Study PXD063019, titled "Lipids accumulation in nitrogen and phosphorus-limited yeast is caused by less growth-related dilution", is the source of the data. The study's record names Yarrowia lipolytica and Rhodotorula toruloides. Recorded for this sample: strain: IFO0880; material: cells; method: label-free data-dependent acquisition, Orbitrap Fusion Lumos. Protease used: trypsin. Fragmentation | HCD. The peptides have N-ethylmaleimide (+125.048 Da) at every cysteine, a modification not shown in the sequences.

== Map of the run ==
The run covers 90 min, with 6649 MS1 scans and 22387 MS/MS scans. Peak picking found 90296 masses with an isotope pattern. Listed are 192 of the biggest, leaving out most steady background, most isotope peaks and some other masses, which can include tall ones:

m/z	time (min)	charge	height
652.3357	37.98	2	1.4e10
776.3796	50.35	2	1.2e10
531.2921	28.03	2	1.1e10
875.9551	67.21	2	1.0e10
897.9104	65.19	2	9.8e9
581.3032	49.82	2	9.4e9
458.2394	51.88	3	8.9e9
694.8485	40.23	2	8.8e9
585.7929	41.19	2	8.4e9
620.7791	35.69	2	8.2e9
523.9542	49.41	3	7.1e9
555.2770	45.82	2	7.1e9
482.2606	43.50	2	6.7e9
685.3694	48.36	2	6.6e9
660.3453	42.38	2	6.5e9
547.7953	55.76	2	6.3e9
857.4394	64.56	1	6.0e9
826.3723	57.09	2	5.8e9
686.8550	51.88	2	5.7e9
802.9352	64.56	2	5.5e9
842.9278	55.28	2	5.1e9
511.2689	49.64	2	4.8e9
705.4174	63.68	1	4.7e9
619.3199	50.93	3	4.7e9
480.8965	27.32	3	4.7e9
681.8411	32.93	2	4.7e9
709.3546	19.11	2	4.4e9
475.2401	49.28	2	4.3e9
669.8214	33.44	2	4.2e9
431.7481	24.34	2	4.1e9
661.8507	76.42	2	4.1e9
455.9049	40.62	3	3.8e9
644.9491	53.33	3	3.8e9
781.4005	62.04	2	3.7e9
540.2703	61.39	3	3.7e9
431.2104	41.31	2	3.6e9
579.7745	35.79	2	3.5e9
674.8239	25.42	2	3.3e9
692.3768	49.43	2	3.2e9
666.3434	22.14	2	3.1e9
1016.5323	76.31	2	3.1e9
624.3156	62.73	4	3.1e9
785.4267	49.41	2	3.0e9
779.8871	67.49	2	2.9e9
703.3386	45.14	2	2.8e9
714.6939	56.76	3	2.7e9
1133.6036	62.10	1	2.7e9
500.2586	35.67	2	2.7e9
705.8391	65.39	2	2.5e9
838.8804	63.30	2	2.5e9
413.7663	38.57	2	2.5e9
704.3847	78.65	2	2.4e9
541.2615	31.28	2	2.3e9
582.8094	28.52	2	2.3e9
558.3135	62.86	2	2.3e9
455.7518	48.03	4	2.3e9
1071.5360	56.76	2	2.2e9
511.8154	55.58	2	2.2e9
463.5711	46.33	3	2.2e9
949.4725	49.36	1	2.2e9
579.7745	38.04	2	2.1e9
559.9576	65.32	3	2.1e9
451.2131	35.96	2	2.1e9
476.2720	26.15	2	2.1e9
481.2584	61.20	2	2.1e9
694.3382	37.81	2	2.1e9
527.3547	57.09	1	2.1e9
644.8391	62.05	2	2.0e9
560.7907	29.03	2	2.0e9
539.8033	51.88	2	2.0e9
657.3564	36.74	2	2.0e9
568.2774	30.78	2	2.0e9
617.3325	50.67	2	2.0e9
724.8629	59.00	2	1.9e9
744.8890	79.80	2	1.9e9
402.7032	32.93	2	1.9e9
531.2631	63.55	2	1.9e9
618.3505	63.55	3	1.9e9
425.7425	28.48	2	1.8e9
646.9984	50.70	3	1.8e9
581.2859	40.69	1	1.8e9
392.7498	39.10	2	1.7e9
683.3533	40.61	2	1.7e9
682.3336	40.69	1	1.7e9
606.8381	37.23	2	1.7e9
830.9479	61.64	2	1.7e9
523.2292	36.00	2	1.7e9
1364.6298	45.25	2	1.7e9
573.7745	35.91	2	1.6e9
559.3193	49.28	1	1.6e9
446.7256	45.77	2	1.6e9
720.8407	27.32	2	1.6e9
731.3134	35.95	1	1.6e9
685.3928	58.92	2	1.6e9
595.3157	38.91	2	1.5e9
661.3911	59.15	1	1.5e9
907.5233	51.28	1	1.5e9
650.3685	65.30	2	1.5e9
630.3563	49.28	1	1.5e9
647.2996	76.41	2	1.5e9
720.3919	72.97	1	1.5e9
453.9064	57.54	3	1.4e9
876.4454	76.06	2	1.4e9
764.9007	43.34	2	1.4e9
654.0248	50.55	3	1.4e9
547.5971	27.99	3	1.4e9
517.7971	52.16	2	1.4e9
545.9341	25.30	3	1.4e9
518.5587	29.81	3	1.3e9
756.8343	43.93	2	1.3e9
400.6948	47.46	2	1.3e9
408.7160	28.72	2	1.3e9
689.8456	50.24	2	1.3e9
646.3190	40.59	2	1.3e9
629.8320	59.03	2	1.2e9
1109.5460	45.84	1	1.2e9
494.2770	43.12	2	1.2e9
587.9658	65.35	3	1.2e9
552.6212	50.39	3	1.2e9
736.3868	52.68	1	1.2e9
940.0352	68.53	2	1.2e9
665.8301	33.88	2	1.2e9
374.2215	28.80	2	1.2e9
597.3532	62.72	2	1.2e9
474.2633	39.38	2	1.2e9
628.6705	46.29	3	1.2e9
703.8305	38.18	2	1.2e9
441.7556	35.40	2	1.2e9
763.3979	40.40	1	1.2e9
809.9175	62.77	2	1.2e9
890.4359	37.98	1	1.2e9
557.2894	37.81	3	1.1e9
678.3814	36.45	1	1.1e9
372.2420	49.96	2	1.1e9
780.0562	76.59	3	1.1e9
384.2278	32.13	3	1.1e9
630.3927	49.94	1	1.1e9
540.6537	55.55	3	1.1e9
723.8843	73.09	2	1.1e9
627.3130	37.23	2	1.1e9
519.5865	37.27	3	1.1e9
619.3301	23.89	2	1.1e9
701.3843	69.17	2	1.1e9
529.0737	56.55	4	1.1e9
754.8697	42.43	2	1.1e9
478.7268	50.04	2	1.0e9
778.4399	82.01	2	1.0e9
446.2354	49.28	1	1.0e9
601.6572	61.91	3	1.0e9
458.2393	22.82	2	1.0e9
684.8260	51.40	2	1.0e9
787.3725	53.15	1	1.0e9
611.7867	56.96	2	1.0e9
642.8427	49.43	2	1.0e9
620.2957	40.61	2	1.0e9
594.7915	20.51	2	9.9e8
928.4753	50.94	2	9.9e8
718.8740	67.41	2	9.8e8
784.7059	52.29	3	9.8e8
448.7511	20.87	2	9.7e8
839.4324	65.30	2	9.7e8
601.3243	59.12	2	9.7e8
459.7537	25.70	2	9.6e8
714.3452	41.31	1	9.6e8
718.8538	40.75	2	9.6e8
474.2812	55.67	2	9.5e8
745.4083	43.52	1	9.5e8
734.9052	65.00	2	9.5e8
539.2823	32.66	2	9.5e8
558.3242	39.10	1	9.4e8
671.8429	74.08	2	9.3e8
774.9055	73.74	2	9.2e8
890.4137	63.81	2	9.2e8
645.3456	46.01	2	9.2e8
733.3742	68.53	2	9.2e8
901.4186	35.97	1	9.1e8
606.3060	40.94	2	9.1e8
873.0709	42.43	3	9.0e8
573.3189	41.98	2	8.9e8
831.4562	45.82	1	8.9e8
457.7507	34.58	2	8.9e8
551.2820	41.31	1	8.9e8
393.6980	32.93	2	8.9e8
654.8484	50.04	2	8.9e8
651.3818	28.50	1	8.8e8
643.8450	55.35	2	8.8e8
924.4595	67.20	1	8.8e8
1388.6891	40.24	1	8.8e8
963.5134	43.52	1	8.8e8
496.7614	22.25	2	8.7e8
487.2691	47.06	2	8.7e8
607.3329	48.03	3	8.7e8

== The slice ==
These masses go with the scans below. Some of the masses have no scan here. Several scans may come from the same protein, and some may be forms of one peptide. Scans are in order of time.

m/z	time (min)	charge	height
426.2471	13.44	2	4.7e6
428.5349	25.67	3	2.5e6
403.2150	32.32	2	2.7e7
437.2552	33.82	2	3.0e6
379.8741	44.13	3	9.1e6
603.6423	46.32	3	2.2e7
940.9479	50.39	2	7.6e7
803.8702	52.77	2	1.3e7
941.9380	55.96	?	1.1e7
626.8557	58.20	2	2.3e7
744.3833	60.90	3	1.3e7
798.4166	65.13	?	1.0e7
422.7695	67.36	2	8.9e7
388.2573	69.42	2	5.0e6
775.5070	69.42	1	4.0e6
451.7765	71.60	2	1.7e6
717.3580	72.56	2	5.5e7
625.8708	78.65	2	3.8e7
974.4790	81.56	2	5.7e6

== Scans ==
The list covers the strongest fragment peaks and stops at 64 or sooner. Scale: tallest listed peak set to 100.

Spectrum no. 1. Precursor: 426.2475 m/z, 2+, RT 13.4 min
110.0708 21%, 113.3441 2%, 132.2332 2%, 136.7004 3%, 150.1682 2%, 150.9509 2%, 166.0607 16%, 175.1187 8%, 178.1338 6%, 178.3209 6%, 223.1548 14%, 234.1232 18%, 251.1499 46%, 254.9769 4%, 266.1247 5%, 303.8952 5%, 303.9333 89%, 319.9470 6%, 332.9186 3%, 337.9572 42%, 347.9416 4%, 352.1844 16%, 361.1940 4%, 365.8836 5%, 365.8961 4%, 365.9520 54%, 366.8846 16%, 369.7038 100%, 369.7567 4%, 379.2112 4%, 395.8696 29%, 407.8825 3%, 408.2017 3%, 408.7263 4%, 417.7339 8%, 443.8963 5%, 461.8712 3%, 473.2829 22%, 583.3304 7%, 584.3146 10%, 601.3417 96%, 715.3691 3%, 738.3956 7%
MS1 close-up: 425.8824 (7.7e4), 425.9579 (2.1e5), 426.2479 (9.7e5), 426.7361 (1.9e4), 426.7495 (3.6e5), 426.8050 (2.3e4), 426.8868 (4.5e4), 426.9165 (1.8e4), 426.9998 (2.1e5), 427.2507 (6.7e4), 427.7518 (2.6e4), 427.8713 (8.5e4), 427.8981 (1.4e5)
Peak assignments:
ion	m/z
y1 +R	175.1187
y4 +NLA	473.2829
y5 +Q	601.3417
y6 +H	738.3956
y6(2+)	369.7038
b2 +LH	251.1499
b3 +Q	379.2112
y5-NH3	584.3146
b3-H2O	361.1940
a2	223.1548
precursor-NH3(2+)	417.7339
int HQ	266.1247
H immonium	110.0708
Matches:
1. LHQNLAR (65%)
Protein: phenylalanine--tRNA ligase (FGENESH: predicted gene_3.437, A0A0K3CC46), if the peptide is right

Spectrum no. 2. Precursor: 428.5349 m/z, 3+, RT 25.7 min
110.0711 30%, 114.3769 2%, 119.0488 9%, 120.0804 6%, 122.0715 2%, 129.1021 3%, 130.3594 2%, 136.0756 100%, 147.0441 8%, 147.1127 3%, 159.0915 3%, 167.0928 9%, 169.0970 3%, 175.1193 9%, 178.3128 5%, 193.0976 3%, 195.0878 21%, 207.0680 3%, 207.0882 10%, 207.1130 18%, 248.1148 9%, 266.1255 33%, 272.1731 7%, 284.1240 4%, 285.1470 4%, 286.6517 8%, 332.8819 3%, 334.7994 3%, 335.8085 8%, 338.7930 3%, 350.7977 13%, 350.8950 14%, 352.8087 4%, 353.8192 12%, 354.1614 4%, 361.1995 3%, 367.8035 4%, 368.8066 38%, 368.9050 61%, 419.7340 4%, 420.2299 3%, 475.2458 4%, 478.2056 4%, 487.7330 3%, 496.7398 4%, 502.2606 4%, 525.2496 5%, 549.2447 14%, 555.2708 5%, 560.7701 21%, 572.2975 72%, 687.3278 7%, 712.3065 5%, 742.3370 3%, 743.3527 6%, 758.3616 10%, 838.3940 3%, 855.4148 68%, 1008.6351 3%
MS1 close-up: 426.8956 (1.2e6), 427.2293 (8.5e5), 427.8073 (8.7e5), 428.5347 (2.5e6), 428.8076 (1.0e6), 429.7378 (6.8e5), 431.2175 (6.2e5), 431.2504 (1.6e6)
Peak assignments:
ion	m/z
y1 +R	175.1193
y2 +W	361.1995
y3 +N	475.2458
y4 +P	572.2975
y4(2+)	286.6517
y5 +D	687.3278
y6 +A	758.3616
y7 +P	855.4148
y8(2+) +H	496.7398
y9(2+) +G	525.2496
y10(2+) +A	560.7701
b7	712.3065
y4-NH3	555.2708
y7-NH3	838.3940
y8-H2O(2+)	487.7330
a2	207.1130
int GH-CO	167.0928
int PA	169.0970
int GH	195.0878
int AGH	266.1255
int PAD	284.1240
H immonium	110.0711
Y immonium	136.0756
W immonium	159.0915
Matches:
1. YAGHPADPNWR (99%)
Protein: a variant or close relative of phenylalanine--tRNA ligase (FGENESH: predicted gene_3.437, A0A0K3CC46)

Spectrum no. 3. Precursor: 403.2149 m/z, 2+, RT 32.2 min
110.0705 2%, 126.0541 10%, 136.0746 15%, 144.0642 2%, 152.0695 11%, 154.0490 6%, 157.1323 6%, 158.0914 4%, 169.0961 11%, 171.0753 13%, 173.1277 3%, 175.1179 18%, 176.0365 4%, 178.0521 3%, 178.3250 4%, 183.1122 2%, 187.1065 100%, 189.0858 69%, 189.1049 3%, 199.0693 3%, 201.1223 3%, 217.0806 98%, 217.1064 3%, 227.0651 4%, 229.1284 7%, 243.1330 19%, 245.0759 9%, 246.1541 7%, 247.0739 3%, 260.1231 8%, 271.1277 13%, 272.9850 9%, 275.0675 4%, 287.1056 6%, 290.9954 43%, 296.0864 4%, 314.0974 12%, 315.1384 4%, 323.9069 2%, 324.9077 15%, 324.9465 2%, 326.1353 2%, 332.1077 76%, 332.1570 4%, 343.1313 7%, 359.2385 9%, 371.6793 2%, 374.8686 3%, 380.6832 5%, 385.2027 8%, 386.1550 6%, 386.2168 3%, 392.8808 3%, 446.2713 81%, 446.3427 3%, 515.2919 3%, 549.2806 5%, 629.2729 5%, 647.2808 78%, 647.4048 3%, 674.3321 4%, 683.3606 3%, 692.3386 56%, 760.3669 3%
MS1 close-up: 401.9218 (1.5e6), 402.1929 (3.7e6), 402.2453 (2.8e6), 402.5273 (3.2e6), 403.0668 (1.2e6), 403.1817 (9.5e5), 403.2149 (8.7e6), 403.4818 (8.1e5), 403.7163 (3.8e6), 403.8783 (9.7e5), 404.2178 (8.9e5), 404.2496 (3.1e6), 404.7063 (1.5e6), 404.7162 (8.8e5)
Peak assignments: no ion series assigned
Matches: unassigned

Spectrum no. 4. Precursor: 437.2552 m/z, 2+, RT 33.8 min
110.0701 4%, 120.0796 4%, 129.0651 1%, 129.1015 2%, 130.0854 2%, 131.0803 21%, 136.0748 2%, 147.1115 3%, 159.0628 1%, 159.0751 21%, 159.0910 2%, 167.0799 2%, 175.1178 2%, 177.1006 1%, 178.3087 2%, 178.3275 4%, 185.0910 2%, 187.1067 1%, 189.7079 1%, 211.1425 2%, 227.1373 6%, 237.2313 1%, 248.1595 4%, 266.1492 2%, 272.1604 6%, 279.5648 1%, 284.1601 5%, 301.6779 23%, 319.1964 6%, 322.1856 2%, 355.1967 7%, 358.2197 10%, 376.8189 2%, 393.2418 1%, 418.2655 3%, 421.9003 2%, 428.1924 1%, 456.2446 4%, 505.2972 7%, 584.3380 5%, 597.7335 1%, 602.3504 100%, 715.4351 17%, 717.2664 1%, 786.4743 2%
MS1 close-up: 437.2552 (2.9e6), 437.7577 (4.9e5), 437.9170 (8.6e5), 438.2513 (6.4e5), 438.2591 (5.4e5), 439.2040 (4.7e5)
Peak assignments:
ion	m/z
y1 +K	147.1115
y2 +T	248.1595
y3 +A	319.1964
y4 +V	418.2655
y5 +S	505.2972
y6 +P	602.3504
y6(2+)	301.6779
y7 +L	715.4351
y7(2+)	358.2197
y8 +A	786.4743
b2 +SA	159.0751
b3 +L	272.1604
b5 +PS	456.2446
y1-H2O	129.1015
y1-NH3	130.0854
y6-H2O	584.3380
a2	131.0803
int PS-H2O	167.0799
int PS	185.0910
int SV	187.1067
int LP	211.1425
int PSV-H2O	266.1492
int PSV	284.1601
int PSVA	355.1967
Matches:
1. SALPSVATK (99%)
Protein: phenylalanine--tRNA ligase (FGENESH: predicted gene_3.437, A0A0K3CC46)

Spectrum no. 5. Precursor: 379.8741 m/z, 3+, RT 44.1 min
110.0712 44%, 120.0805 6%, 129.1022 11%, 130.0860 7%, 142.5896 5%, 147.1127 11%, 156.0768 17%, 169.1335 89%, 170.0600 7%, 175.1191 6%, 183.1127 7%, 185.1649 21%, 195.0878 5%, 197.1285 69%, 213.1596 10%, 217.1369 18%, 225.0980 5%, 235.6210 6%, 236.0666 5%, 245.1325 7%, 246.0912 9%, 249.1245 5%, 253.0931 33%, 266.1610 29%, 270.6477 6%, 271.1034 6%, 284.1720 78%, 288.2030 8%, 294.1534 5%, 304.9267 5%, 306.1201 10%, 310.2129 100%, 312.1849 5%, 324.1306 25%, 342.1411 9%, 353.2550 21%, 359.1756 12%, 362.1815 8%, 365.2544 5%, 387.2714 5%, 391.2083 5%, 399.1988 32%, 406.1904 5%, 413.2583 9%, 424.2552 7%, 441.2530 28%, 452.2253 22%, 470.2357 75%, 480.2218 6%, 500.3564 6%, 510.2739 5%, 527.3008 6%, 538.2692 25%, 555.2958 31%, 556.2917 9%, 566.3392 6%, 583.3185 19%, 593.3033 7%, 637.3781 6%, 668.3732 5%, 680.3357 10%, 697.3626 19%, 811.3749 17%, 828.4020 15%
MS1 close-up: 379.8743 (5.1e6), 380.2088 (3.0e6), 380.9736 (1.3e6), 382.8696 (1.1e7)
Peak assignments:
ion	m/z
y1 +K	147.1127
y2 +H	284.1720
y2(2+)	142.5896
y3 +D	399.1988
y4 +A	470.2357
y4(2+)	235.6210
y5 +L	583.3185
y6 +N	697.3626
y7 +M	828.4020
b2 +PV	197.1285
b3 +L	310.2129
b4 +M	441.2530
b5 +N	555.2958
b6 +L	668.3732
y1-H2O	129.1022
y1-NH3	130.0860
y2-H2O	266.1610
y4-H2O	452.2253
y6-NH3	680.3357
y7-NH3	811.3749
y7-NH3(2+)	406.1904
b5-NH3	538.2692
a2	169.1335
a4	413.2583
a5	527.3008
int VL-CO	185.1649
int VL	213.1596
int LM-CO	217.1369
int DH-CO	225.0980
int LM	245.1325
int MN	246.0912
int DH	253.0931
int ADH	324.1306
int LMN	359.1756
H immonium	110.0712
Matches:
1. PVLMNLADHK (99%)
Protein: BY PROTMAP: gi|647399608|emb|CDR44506.1| RHTO0S09e05138g1_1 [Rhodosporidium toruloides] (FGENESH: predicted gene_11.134, A0A0K3CM68)

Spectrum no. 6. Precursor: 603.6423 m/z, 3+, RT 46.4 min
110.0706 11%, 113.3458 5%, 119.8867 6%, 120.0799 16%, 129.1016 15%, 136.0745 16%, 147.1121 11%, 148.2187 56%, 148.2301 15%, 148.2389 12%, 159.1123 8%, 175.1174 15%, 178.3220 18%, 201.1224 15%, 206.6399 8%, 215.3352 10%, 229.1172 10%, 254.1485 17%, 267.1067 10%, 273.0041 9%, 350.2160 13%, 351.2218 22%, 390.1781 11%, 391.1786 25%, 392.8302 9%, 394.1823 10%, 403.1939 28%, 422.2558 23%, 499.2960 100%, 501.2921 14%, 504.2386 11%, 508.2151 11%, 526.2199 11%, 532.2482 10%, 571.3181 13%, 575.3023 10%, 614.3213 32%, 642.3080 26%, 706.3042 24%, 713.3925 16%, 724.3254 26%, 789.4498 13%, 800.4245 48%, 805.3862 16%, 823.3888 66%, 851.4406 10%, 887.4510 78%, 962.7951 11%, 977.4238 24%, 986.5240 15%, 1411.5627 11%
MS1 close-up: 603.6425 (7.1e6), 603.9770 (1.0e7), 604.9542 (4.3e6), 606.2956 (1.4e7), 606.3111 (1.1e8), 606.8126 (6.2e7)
Peak assignments:
ion	m/z
y1 +R	175.1174
y4 +PNL	499.2960
y5 +D	614.3213
y6 +V	713.3925
y7 +S	800.4245
y8 +S	887.4510
y9 +V	986.5240
b2 +EH	267.1067
b5 +TAS	526.2199
b7 +PT	724.3254
b8 +V	823.3888
b5-H2O	508.2151
b7-H2O	706.3042
b8-H2O	805.3862
b8-H2O(2+)	403.1939
int TV	201.1224
H immonium	110.0706
Matches:
1. EHTASPTVVSSVDPNLR (99%)
Protein: BY PROTMAP: gi|647399608|emb|CDR44506.1| RHTO0S09e05138g1_1 [Rhodosporidium toruloides] (FGENESH: predicted gene_11.134, A0A0K3CM68)

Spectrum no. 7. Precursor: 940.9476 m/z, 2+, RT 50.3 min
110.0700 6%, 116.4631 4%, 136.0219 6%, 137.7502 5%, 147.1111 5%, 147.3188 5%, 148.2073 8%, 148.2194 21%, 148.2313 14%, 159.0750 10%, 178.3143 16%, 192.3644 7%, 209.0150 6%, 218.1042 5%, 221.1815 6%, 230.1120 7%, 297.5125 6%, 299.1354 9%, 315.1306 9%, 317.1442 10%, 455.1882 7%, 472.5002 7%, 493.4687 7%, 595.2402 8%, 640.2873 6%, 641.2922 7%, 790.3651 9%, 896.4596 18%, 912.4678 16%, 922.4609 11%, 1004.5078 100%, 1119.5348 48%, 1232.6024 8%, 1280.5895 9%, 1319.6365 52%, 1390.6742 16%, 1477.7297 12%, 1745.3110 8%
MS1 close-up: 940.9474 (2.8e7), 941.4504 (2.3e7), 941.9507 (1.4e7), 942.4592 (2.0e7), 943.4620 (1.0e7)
Peak assignments:
ion	m/z
y1 +K	147.1111
y9	1004.5078
y10 +D	1119.5348
y11 +L	1232.6024
y12 +S	1319.6365
y13 +A	1390.6742
y14 +S	1477.7297
b2 +SA	159.0750
b3 +A	230.1120
b4 +S	317.1442
b4-H2O	299.1354
Matches:
1. SAASSSASLDPSTQAEMLK (99%)
Protein: BY PROTMAP: gi|342321578|gb|EGU13511.1| Macrophage erythroblast attacher isoform 1 [Rhodotorula glutinis ATCC 204091] (FGENESH: predicted gene_8.176, A0A0K3CIZ2)

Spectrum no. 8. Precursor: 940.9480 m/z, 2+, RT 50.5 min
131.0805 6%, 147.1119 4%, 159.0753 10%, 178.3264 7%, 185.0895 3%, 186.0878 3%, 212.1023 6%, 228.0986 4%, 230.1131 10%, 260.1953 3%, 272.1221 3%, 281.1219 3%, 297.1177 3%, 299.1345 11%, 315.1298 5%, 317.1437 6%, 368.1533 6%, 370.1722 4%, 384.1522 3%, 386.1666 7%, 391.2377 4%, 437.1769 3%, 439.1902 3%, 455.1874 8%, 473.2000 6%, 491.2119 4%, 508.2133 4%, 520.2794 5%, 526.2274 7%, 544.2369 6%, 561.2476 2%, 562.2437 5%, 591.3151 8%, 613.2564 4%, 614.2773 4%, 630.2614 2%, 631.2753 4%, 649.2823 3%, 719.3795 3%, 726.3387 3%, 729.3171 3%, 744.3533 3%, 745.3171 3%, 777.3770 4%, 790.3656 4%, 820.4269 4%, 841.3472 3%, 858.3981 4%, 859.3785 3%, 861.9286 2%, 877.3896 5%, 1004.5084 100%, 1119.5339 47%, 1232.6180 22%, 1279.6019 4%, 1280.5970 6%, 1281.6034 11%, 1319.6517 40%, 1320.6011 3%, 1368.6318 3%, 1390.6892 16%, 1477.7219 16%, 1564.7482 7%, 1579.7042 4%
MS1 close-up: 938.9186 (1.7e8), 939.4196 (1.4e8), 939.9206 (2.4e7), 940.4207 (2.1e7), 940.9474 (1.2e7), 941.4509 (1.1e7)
The same precursor as scan 7 and at about the same time. Shared peaks include scan 7's b4, y1, y9, y10, y11, y12, y13 and y14.
Peak assignments:
ion	m/z
y1 +K	147.1119
y2 +L	260.1953
y3 +M	391.2377
y4 +E	520.2794
y5 +A	591.3151
y6 +Q	719.3795
y7 +T	820.4269
y9 +PS	1004.5084
y10 +D	1119.5339
y11 +L	1232.6180
y12 +S	1319.6517
y13 +A	1390.6892
y14 +S	1477.7219
y15 +S	1564.7482
b2 +SA	159.0753
b3 +A	230.1131
b4 +S	317.1437
b6 +SS	491.2119
b7 +A	562.2437
b8 +S	649.2823
b10 +LD	877.3896
b3-H2O	212.1023
b4-H2O	299.1345
b5-H2O	386.1666
b6-H2O	473.2000
b7-H2O	544.2369
b8-H2O	631.2753
b9-H2O	744.3533
b10-H2O	859.3785
a2	131.0805
int PSTQAE	614.2773
Matches:
1. SAASSSASLDPSTQAEMLK (99%)
Protein: BY PROTMAP: gi|342321578|gb|EGU13511.1| Macrophage erythroblast attacher isoform 1 [Rhodotorula glutinis ATCC 204091] (FGENESH: predicted gene_8.176, A0A0K3CIZ2)

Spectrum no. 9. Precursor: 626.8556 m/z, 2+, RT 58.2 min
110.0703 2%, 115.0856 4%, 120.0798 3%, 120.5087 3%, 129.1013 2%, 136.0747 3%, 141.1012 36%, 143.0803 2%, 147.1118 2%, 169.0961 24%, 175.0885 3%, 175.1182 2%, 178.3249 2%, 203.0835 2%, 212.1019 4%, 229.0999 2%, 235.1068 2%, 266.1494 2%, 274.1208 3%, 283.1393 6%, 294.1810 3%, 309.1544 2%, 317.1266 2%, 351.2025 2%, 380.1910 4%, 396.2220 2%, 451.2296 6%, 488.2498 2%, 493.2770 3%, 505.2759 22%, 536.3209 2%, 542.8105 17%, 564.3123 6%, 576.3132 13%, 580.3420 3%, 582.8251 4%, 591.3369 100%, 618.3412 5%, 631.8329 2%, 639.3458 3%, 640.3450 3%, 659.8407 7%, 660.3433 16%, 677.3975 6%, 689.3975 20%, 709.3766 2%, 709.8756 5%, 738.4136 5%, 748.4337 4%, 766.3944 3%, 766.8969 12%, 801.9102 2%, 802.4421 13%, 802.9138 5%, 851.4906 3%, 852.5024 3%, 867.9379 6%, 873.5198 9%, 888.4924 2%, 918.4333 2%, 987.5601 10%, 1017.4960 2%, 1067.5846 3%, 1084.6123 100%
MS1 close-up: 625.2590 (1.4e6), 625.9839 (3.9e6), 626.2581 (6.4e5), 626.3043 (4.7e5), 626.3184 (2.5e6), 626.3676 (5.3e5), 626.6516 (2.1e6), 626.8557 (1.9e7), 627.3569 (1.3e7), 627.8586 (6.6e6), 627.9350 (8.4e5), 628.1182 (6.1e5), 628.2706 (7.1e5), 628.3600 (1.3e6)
Peak assignments:
ion	m/z
y1 +K	147.1118
y2 +F	294.1810
y4 +PN	505.2759
y5 +A	576.3132
y6 +L	689.3975
y8 +AI	873.5198
y9 +N	987.5601
y10 +P	1084.6123
y10(2+)	542.8105
y11(2+) +P	591.3369
b2 +AP	169.0961
b3 +P	266.1494
b4 +N	380.1910
b5 +A	451.2296
b6 +I	564.3123
b7 +L	677.3975
b8 +A	748.4337
y1-H2O	129.1013
y4-NH3	488.2498
y10-NH3	1067.5846
y11-NH3(2+)	582.8251
a2	141.1012
a6	536.3209
precursor-NH3(2+)	618.3412
int PN	212.1019
int PNA	283.1393
int PPN	309.1544
int PNAI	396.2220
int PPNAI	493.2770
int PNAILA	580.3420
F immonium	120.0798
Matches:
1. APPNAILAPNFK (99%)
Protein: Vesicular-fusion protein SEC18 (FGENESH: predicted gene_17.193, A0A0K3CPB9)

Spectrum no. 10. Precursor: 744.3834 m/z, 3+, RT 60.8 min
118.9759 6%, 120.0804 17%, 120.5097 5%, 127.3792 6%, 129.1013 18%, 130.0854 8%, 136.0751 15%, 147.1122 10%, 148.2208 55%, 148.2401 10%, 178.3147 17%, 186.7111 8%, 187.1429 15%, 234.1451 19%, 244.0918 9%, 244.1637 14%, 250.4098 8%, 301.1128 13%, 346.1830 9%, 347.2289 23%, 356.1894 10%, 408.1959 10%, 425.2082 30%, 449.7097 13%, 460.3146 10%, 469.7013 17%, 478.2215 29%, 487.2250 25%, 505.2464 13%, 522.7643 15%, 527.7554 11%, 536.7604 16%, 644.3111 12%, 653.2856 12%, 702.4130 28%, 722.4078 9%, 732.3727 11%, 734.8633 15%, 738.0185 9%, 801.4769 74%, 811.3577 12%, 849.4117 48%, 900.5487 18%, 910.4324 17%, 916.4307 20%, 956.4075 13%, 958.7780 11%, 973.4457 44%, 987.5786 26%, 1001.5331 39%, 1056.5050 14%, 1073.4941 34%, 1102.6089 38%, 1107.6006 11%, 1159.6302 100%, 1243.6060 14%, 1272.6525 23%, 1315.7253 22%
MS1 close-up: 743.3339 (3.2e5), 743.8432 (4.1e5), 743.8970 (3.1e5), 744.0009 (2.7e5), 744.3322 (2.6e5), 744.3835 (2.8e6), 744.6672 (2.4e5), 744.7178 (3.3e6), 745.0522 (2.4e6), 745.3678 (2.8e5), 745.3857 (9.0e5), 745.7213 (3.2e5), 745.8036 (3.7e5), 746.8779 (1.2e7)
Peak assignments:
ion	m/z
y1 +K	147.1122
y2 +S	234.1451
y3 +L	347.2289
y4 +L	460.3146
y6 +NQ	702.4130
y7 +V	801.4769
y8 +V	900.5487
y9 +S	987.5786
y10 +D	1102.6089
y11 +G	1159.6302
y13 +GV	1315.7253
b6	644.3111
b8(2+) +NG	408.1959
b9 +T	916.4307
b10 +G	973.4457
b10(2+)	487.2250
b11(2+) +V	536.7604
y1-H2O	129.1013
y1-NH3	130.0854
b9-H2O(2+)	449.7097
b10-NH3	956.4075
b10-H2O(2+)	478.2215
b11-H2O(2+)	527.7554
Matches:
1. QRGSTNNGTGVGDSVVNQLLSK (99%)
Protein: Vesicular-fusion protein SEC18 (FGENESH: predicted gene_17.193, A0A0K3CPB9)

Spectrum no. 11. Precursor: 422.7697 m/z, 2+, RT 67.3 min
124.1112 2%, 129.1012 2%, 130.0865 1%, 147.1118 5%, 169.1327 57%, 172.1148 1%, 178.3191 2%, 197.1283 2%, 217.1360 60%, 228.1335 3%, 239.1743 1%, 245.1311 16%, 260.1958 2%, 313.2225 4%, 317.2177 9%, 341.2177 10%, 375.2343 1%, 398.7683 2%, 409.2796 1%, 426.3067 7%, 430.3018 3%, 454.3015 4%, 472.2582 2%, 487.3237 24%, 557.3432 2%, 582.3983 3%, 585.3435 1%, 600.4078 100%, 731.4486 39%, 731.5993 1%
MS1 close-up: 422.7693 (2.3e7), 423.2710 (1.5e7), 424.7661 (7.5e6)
Peak assignments:
ion	m/z
y1 +K	147.1118
y2 +I	260.1958
y3 +G	317.2177
y4 +L	430.3018
y5 +G	487.3237
y6 +L	600.4078
y7 +M	731.4486
b2 +LM	245.1311
b6	585.3435
y1-H2O	129.1012
y1-NH3	130.0865
a2	217.1360
a6	557.3432
int GLG	228.1335
int LGLG	341.2177
Matches:
1. LMLGLGIK (99%)
Protein: phenylalanine--tRNA ligase (FGENESH: predicted gene_3.437, A0A0K3CC46)

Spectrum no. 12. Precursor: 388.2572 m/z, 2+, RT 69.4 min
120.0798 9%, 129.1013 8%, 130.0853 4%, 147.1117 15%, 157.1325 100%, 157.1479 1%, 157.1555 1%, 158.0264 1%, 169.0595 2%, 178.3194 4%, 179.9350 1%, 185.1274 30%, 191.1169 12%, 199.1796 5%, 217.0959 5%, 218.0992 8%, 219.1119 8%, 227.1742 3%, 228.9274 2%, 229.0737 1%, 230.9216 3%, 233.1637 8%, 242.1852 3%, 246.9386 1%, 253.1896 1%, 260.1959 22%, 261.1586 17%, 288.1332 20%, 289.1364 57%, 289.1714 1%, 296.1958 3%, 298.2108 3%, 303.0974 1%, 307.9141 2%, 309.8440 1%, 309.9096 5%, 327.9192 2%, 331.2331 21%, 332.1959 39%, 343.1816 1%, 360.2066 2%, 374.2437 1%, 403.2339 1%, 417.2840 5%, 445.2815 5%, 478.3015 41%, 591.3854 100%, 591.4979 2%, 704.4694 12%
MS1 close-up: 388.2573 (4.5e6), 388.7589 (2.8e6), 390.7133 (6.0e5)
Peak assignments:
ion	m/z
y1 +K	147.1117
y2 +L	260.1959
y3 +A	331.2331
y4 +F	478.3015
y5 +L	591.3854
y5(2+)	296.1958
y6 +L	704.4694
b2 +AL	185.1274
b3 +L	298.2108
b4 +F	445.2815
y1-H2O	129.1013
y1-NH3	130.0853
y2-H2O	242.1852
a2	157.1325
a4	417.2840
int FA-CO	191.1169
int LL-CO	199.1796
int FA	219.1119
int LL	227.1742
int LF-CO	233.1637
int LF	261.1586
int LFA	332.1959
int LLF	374.2437
F immonium	120.0798
Matches:
1. ALLFALK (99%)
Protein: BY PROTMAP: gi|647399608|emb|CDR44506.1| RHTO0S09e05138g1_1 [Rhodosporidium toruloides] (FGENESH: predicted gene_11.134, A0A0K3CM68)

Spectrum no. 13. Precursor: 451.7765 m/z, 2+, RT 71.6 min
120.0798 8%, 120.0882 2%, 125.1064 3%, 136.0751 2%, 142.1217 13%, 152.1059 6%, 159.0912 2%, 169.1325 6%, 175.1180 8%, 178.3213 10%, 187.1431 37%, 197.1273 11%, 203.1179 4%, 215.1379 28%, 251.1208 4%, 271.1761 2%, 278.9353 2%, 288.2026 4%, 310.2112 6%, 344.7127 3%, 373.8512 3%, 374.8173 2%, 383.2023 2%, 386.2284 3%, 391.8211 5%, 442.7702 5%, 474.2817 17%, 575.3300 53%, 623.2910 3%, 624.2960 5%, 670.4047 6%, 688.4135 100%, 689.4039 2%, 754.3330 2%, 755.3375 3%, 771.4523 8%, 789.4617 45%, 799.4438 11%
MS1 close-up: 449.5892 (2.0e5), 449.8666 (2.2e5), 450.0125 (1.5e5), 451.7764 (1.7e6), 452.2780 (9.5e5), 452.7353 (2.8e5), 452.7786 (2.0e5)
Peak assignments:
ion	m/z
y1 +R	175.1180
y2 +L	288.2026
y3 +W	474.2817
y4 +T	575.3300
y5 +L	688.4135
y5(2+)	344.7127
y6 +T	789.4617
b2 +LT	215.1379
y2-NH3	271.1761
y5-H2O	670.4047
y6-H2O	771.4523
y6-H2O(2+)	386.2284
b2-H2O	197.1273
b3-H2O	310.2112
a2	187.1431
precursor-H2O(2+)	442.7702
W immonium	159.0912
Matches:
1. LTLTWLR (99%)
Protein: U6 small nuclear RNA (adenine-(43)-N(6))-methyltransferase (AAT19DRAFT_10582, A0A2S9ZZ61)

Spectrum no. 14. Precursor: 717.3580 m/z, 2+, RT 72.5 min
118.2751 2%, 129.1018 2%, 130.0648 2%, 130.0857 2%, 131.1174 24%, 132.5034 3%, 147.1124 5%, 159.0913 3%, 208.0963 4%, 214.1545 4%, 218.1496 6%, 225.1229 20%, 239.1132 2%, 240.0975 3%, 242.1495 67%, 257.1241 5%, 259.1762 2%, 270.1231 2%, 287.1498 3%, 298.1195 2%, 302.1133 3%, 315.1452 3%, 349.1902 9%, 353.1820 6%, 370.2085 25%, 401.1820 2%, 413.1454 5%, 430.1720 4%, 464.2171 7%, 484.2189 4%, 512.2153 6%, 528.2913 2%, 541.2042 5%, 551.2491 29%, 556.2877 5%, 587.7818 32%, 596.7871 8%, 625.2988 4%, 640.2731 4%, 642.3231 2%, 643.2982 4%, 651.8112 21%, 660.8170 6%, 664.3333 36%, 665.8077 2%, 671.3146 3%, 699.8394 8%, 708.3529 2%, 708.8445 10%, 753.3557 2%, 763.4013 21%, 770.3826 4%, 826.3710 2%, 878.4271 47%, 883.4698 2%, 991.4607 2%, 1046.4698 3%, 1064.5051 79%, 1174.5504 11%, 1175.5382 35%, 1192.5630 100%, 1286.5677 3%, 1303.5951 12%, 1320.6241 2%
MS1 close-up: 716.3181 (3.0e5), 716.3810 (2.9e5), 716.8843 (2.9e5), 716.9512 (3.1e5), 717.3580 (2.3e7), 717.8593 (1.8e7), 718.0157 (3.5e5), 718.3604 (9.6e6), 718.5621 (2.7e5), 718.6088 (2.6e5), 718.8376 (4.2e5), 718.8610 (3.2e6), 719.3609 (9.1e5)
Peak assignments:
ion	m/z
y1 +K	147.1124
y2 +A	218.1496
y3 +M	349.1902
y4 +D	464.2171
y5 +S	551.2491
y6 +L	664.3333
y7 +V	763.4013
y8 +D	878.4271
y9 +W	1064.5051
y10 +Q	1192.5630
y10(2+)	596.7871
y11 +Q	1320.6241
y11(2+)	660.8170
b2 +LQ	242.1495
b3 +Q	370.2085
b4 +W	556.2877
b5 +D	671.3146
b6 +V	770.3826
b7 +L	883.4698
y1-H2O	129.1018
y1-NH3	130.0857
y10-H2O	1174.5504
y10-NH3	1175.5382
y10-H2O(2+)	587.7818
y11-NH3	1303.5951
y11-H2O(2+)	651.8112
b2-NH3	225.1229
b3-NH3	353.1820
b6-NH3	753.3557
a2	214.1545
a4	528.2913
precursor-H2O(2+)	708.3529
precursor-NH3(2+)	708.8445
int QQ	257.1241
int QW-CO	287.1498
int WD	302.1133
int QW	315.1452
int WDV	401.1820
int QWD	430.1720
W immonium	159.0913
Matches:
1. LQQWDVLSDMAK (99%)
Protein: BY PROTMAP: gi|647399608|emb|CDR44506.1| RHTO0S09e05138g1_1 [Rhodosporidium toruloides] (FGENESH: predicted gene_11.134, A0A0K3CM68)

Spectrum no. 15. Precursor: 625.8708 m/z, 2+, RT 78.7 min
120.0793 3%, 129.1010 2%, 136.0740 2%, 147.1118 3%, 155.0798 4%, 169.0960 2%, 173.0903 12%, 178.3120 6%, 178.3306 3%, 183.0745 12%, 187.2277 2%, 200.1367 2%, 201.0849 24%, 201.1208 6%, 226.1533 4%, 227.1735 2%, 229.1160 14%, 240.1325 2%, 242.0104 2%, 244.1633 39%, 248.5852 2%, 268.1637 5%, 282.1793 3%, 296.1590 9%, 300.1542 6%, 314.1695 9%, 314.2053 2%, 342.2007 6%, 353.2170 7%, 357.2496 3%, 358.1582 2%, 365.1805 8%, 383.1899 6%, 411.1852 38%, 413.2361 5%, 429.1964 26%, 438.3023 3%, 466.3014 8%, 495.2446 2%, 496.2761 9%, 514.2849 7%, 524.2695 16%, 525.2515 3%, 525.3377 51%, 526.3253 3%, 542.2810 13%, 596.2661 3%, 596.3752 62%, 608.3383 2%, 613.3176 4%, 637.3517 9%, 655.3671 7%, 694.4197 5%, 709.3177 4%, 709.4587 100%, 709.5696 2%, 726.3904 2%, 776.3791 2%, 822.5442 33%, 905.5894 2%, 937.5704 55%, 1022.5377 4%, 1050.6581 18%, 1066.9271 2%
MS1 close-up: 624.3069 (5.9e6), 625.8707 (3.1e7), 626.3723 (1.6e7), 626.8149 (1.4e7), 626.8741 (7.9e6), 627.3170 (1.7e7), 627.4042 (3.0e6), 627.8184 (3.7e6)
Peak assignments:
ion	m/z
y1 +K	147.1118
y2 +P	244.1633
y3 +L	357.2496
y5 +PA	525.3377
y6 +A	596.3752
y7 +L	709.4587
y8 +I	822.5442
y9 +D	937.5704
y10 +L	1050.6581
b2 +EA	201.0849
b3 +L	314.1695
b4 +D	429.1964
b5 +I	542.2810
b6 +L	655.3671
b7 +A	726.3904
y1-H2O	129.1010
y2-H2O	226.1533
b2-H2O	183.0745
b3-H2O	296.1590
b4-H2O	411.1852
b5-H2O	524.2695
b6-H2O	637.3517
a2	173.0903
a5	514.2849
int AP	169.0960
int LD-CO	201.1208
int IL	227.1735
int LD	229.1160
int APA	240.1325
int LAP	282.1793
int ALD	300.1542
int LDI	342.2007
int LAPA	353.2170
int ALDI	413.2361
Matches:
1. EALDILAPALPK (99%)
Protein: BY PROTMAP: gi|647399608|emb|CDR44506.1| RHTO0S09e05138g1_1 [Rhodosporidium toruloides] (FGENESH: predicted gene_11.134, A0A0K3CM68)

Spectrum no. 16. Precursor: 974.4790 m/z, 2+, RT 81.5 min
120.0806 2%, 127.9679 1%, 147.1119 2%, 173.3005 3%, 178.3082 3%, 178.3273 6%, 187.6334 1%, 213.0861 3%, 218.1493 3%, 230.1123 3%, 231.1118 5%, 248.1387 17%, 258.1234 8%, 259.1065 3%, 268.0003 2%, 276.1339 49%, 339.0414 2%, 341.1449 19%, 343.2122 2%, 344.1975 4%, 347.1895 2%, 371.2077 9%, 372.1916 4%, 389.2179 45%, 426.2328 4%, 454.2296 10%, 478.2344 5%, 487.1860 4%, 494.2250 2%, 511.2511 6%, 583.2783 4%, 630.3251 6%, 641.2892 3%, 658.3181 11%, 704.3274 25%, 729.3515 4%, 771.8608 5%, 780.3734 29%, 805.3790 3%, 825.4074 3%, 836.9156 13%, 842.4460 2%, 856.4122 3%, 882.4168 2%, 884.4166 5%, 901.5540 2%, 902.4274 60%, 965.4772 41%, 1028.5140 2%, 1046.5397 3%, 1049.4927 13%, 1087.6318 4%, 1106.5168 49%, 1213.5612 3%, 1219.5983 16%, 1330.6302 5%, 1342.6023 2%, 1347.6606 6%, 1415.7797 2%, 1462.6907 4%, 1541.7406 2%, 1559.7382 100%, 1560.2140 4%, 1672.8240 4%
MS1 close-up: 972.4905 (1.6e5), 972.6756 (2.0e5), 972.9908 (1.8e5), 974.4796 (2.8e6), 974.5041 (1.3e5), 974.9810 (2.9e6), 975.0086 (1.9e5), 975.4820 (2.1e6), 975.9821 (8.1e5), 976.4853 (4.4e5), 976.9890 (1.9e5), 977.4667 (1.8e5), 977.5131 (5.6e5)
Peak assignments:
ion	m/z
y1 +K	147.1119
y2 +A	218.1493
y3 +E	347.1895
y4 +M	478.2344
y6 +PE	704.3274
y7 +T	805.3790
y8 +P	902.4274
y9 +F	1049.4927
y10 +G	1106.5168
y11 +L	1219.5983
y12 +Q	1347.6606
y13 +D	1462.6907
y14 +P	1559.7382
y14(2+)	780.3734
y15 +I	1672.8240
y15(2+)	836.9156
b2 +QF	276.1339
b3 +I	389.2179
b6 +PDQ	729.3515
b7 +L	842.4460
y8-H2O	884.4166
y12-NH3	1330.6302
y14-H2O	1541.7406
y14-NH3(2+)	771.8608
b2-H2O	258.1234
b2-NH3	259.1065
b3-H2O	371.2077
b3-NH3	372.1916
b7-NH3	825.4074
b9-H2O	1028.5140
a2	248.1387
precursor-H2O(2+)	965.4772
int PD	213.0861
int PDQ	341.1449
int IPDQ	454.2296
int PEME	487.1860
int PDQLG	511.2511
int PDQLGF	658.3181
F immonium	120.0806
Matches:
1. QFIPDQLGFPTPEMEAK (99%)
Protein: FGENESH: predicted gene_7.204 protein (FGENESH: predicted gene_7.204, A0A0K3CG96)

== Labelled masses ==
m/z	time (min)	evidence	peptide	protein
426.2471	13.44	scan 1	LHQNLAR (uncertain)	phenylalanine--tRNA ligase (A0A0K3CC46), if the peptide is right
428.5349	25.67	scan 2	YAGHPADPNWR	a variant or close relative of phenylalanine--tRNA ligase (A0A0K3CC46)
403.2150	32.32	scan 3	unknown	-
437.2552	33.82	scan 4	SALPSVATK	phenylalanine--tRNA ligase (A0A0K3CC46)
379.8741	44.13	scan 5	PVLMNLADHK	BY PROTMAP: gi|647399608|emb|CDR44506.1| RHTO0S09e05138g1_1 [Rhodosporidium toruloides] (A0A0K3CM68)
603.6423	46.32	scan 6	EHTASPTVVSSVDPNLR	BY PROTMAP: gi|647399608|emb|CDR44506.1| RHTO0S09e05138g1_1 [Rhodosporidium toruloides] (A0A0K3CM68)
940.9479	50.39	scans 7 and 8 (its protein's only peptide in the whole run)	SAASSSASLDPSTQAEMLK	BY PROTMAP: gi|342321578|gb|EGU13511.1| Macrophage erythroblast attacher isoform 1 [Rhodotorula glutinis ATCC 204091] (A0A0K3CIZ2) (rests on one peptide)
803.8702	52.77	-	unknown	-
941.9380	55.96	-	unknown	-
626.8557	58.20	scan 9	APPNAILAPNFK	Vesicular-fusion protein SEC18 (A0A0K3CPB9)
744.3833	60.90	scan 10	QRGSTNNGTGVGDSVVNQLLSK	Vesicular-fusion protein SEC18 (A0A0K3CPB9)
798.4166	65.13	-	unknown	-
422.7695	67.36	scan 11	LMLGLGIK	phenylalanine--tRNA ligase (A0A0K3CC46)
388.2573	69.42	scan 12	ALLFALK	BY PROTMAP: gi|647399608|emb|CDR44506.1| RHTO0S09e05138g1_1 [Rhodosporidium toruloides] (A0A0K3CM68)
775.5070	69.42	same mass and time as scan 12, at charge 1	ALLFALK	BY PROTMAP: gi|647399608|emb|CDR44506.1| RHTO0S09e05138g1_1 [Rhodosporidium toruloides] (A0A0K3CM68)
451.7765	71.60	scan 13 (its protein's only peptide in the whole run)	LTLTWLR	U6 small nuclear RNA (adenine-(43)-N(6))-methyltransferase (A0A2S9ZZ61) (rests on one peptide)
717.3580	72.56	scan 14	LQQWDVLSDMAK	BY PROTMAP: gi|647399608|emb|CDR44506.1| RHTO0S09e05138g1_1 [Rhodosporidium toruloides] (A0A0K3CM68)
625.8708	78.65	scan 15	EALDILAPALPK	BY PROTMAP: gi|647399608|emb|CDR44506.1| RHTO0S09e05138g1_1 [Rhodosporidium toruloides] (A0A0K3CM68)
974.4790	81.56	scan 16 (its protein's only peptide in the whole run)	QFIPDQLGFPTPEMEAK	FGENESH: predicted gene_7.204 protein (A0A0K3CG96) (rests on one peptide)

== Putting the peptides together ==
- Scans 2, 4 and 11: 3 peptides of phenylalanine--tRNA ligase (FGENESH: predicted gene_3.437, A0A0K3CC46) or of its close relatives. Scan 1 may belong here too.
- Scans 5, 6, 12, 14 and 15: 5 peptides of BY PROTMAP: gi|647399608|emb|CDR44506.1| RHTO0S09e05138g1_1 [Rhodosporidium toruloides] (FGENESH: predicted gene_11.134, A0A0K3CM68). These scans cover residues 1216-1222, 1458-1467, 1906-1917, 2259-2275 and 2681-2692 of its 3720 residues.
- Scans 9 and 10: 2 peptides of Vesicular-fusion protein SEC18 (FGENESH: predicted gene_17.193, A0A0K3CPB9). These scans cover residues 272-283 and 405-426 of its 821 residues.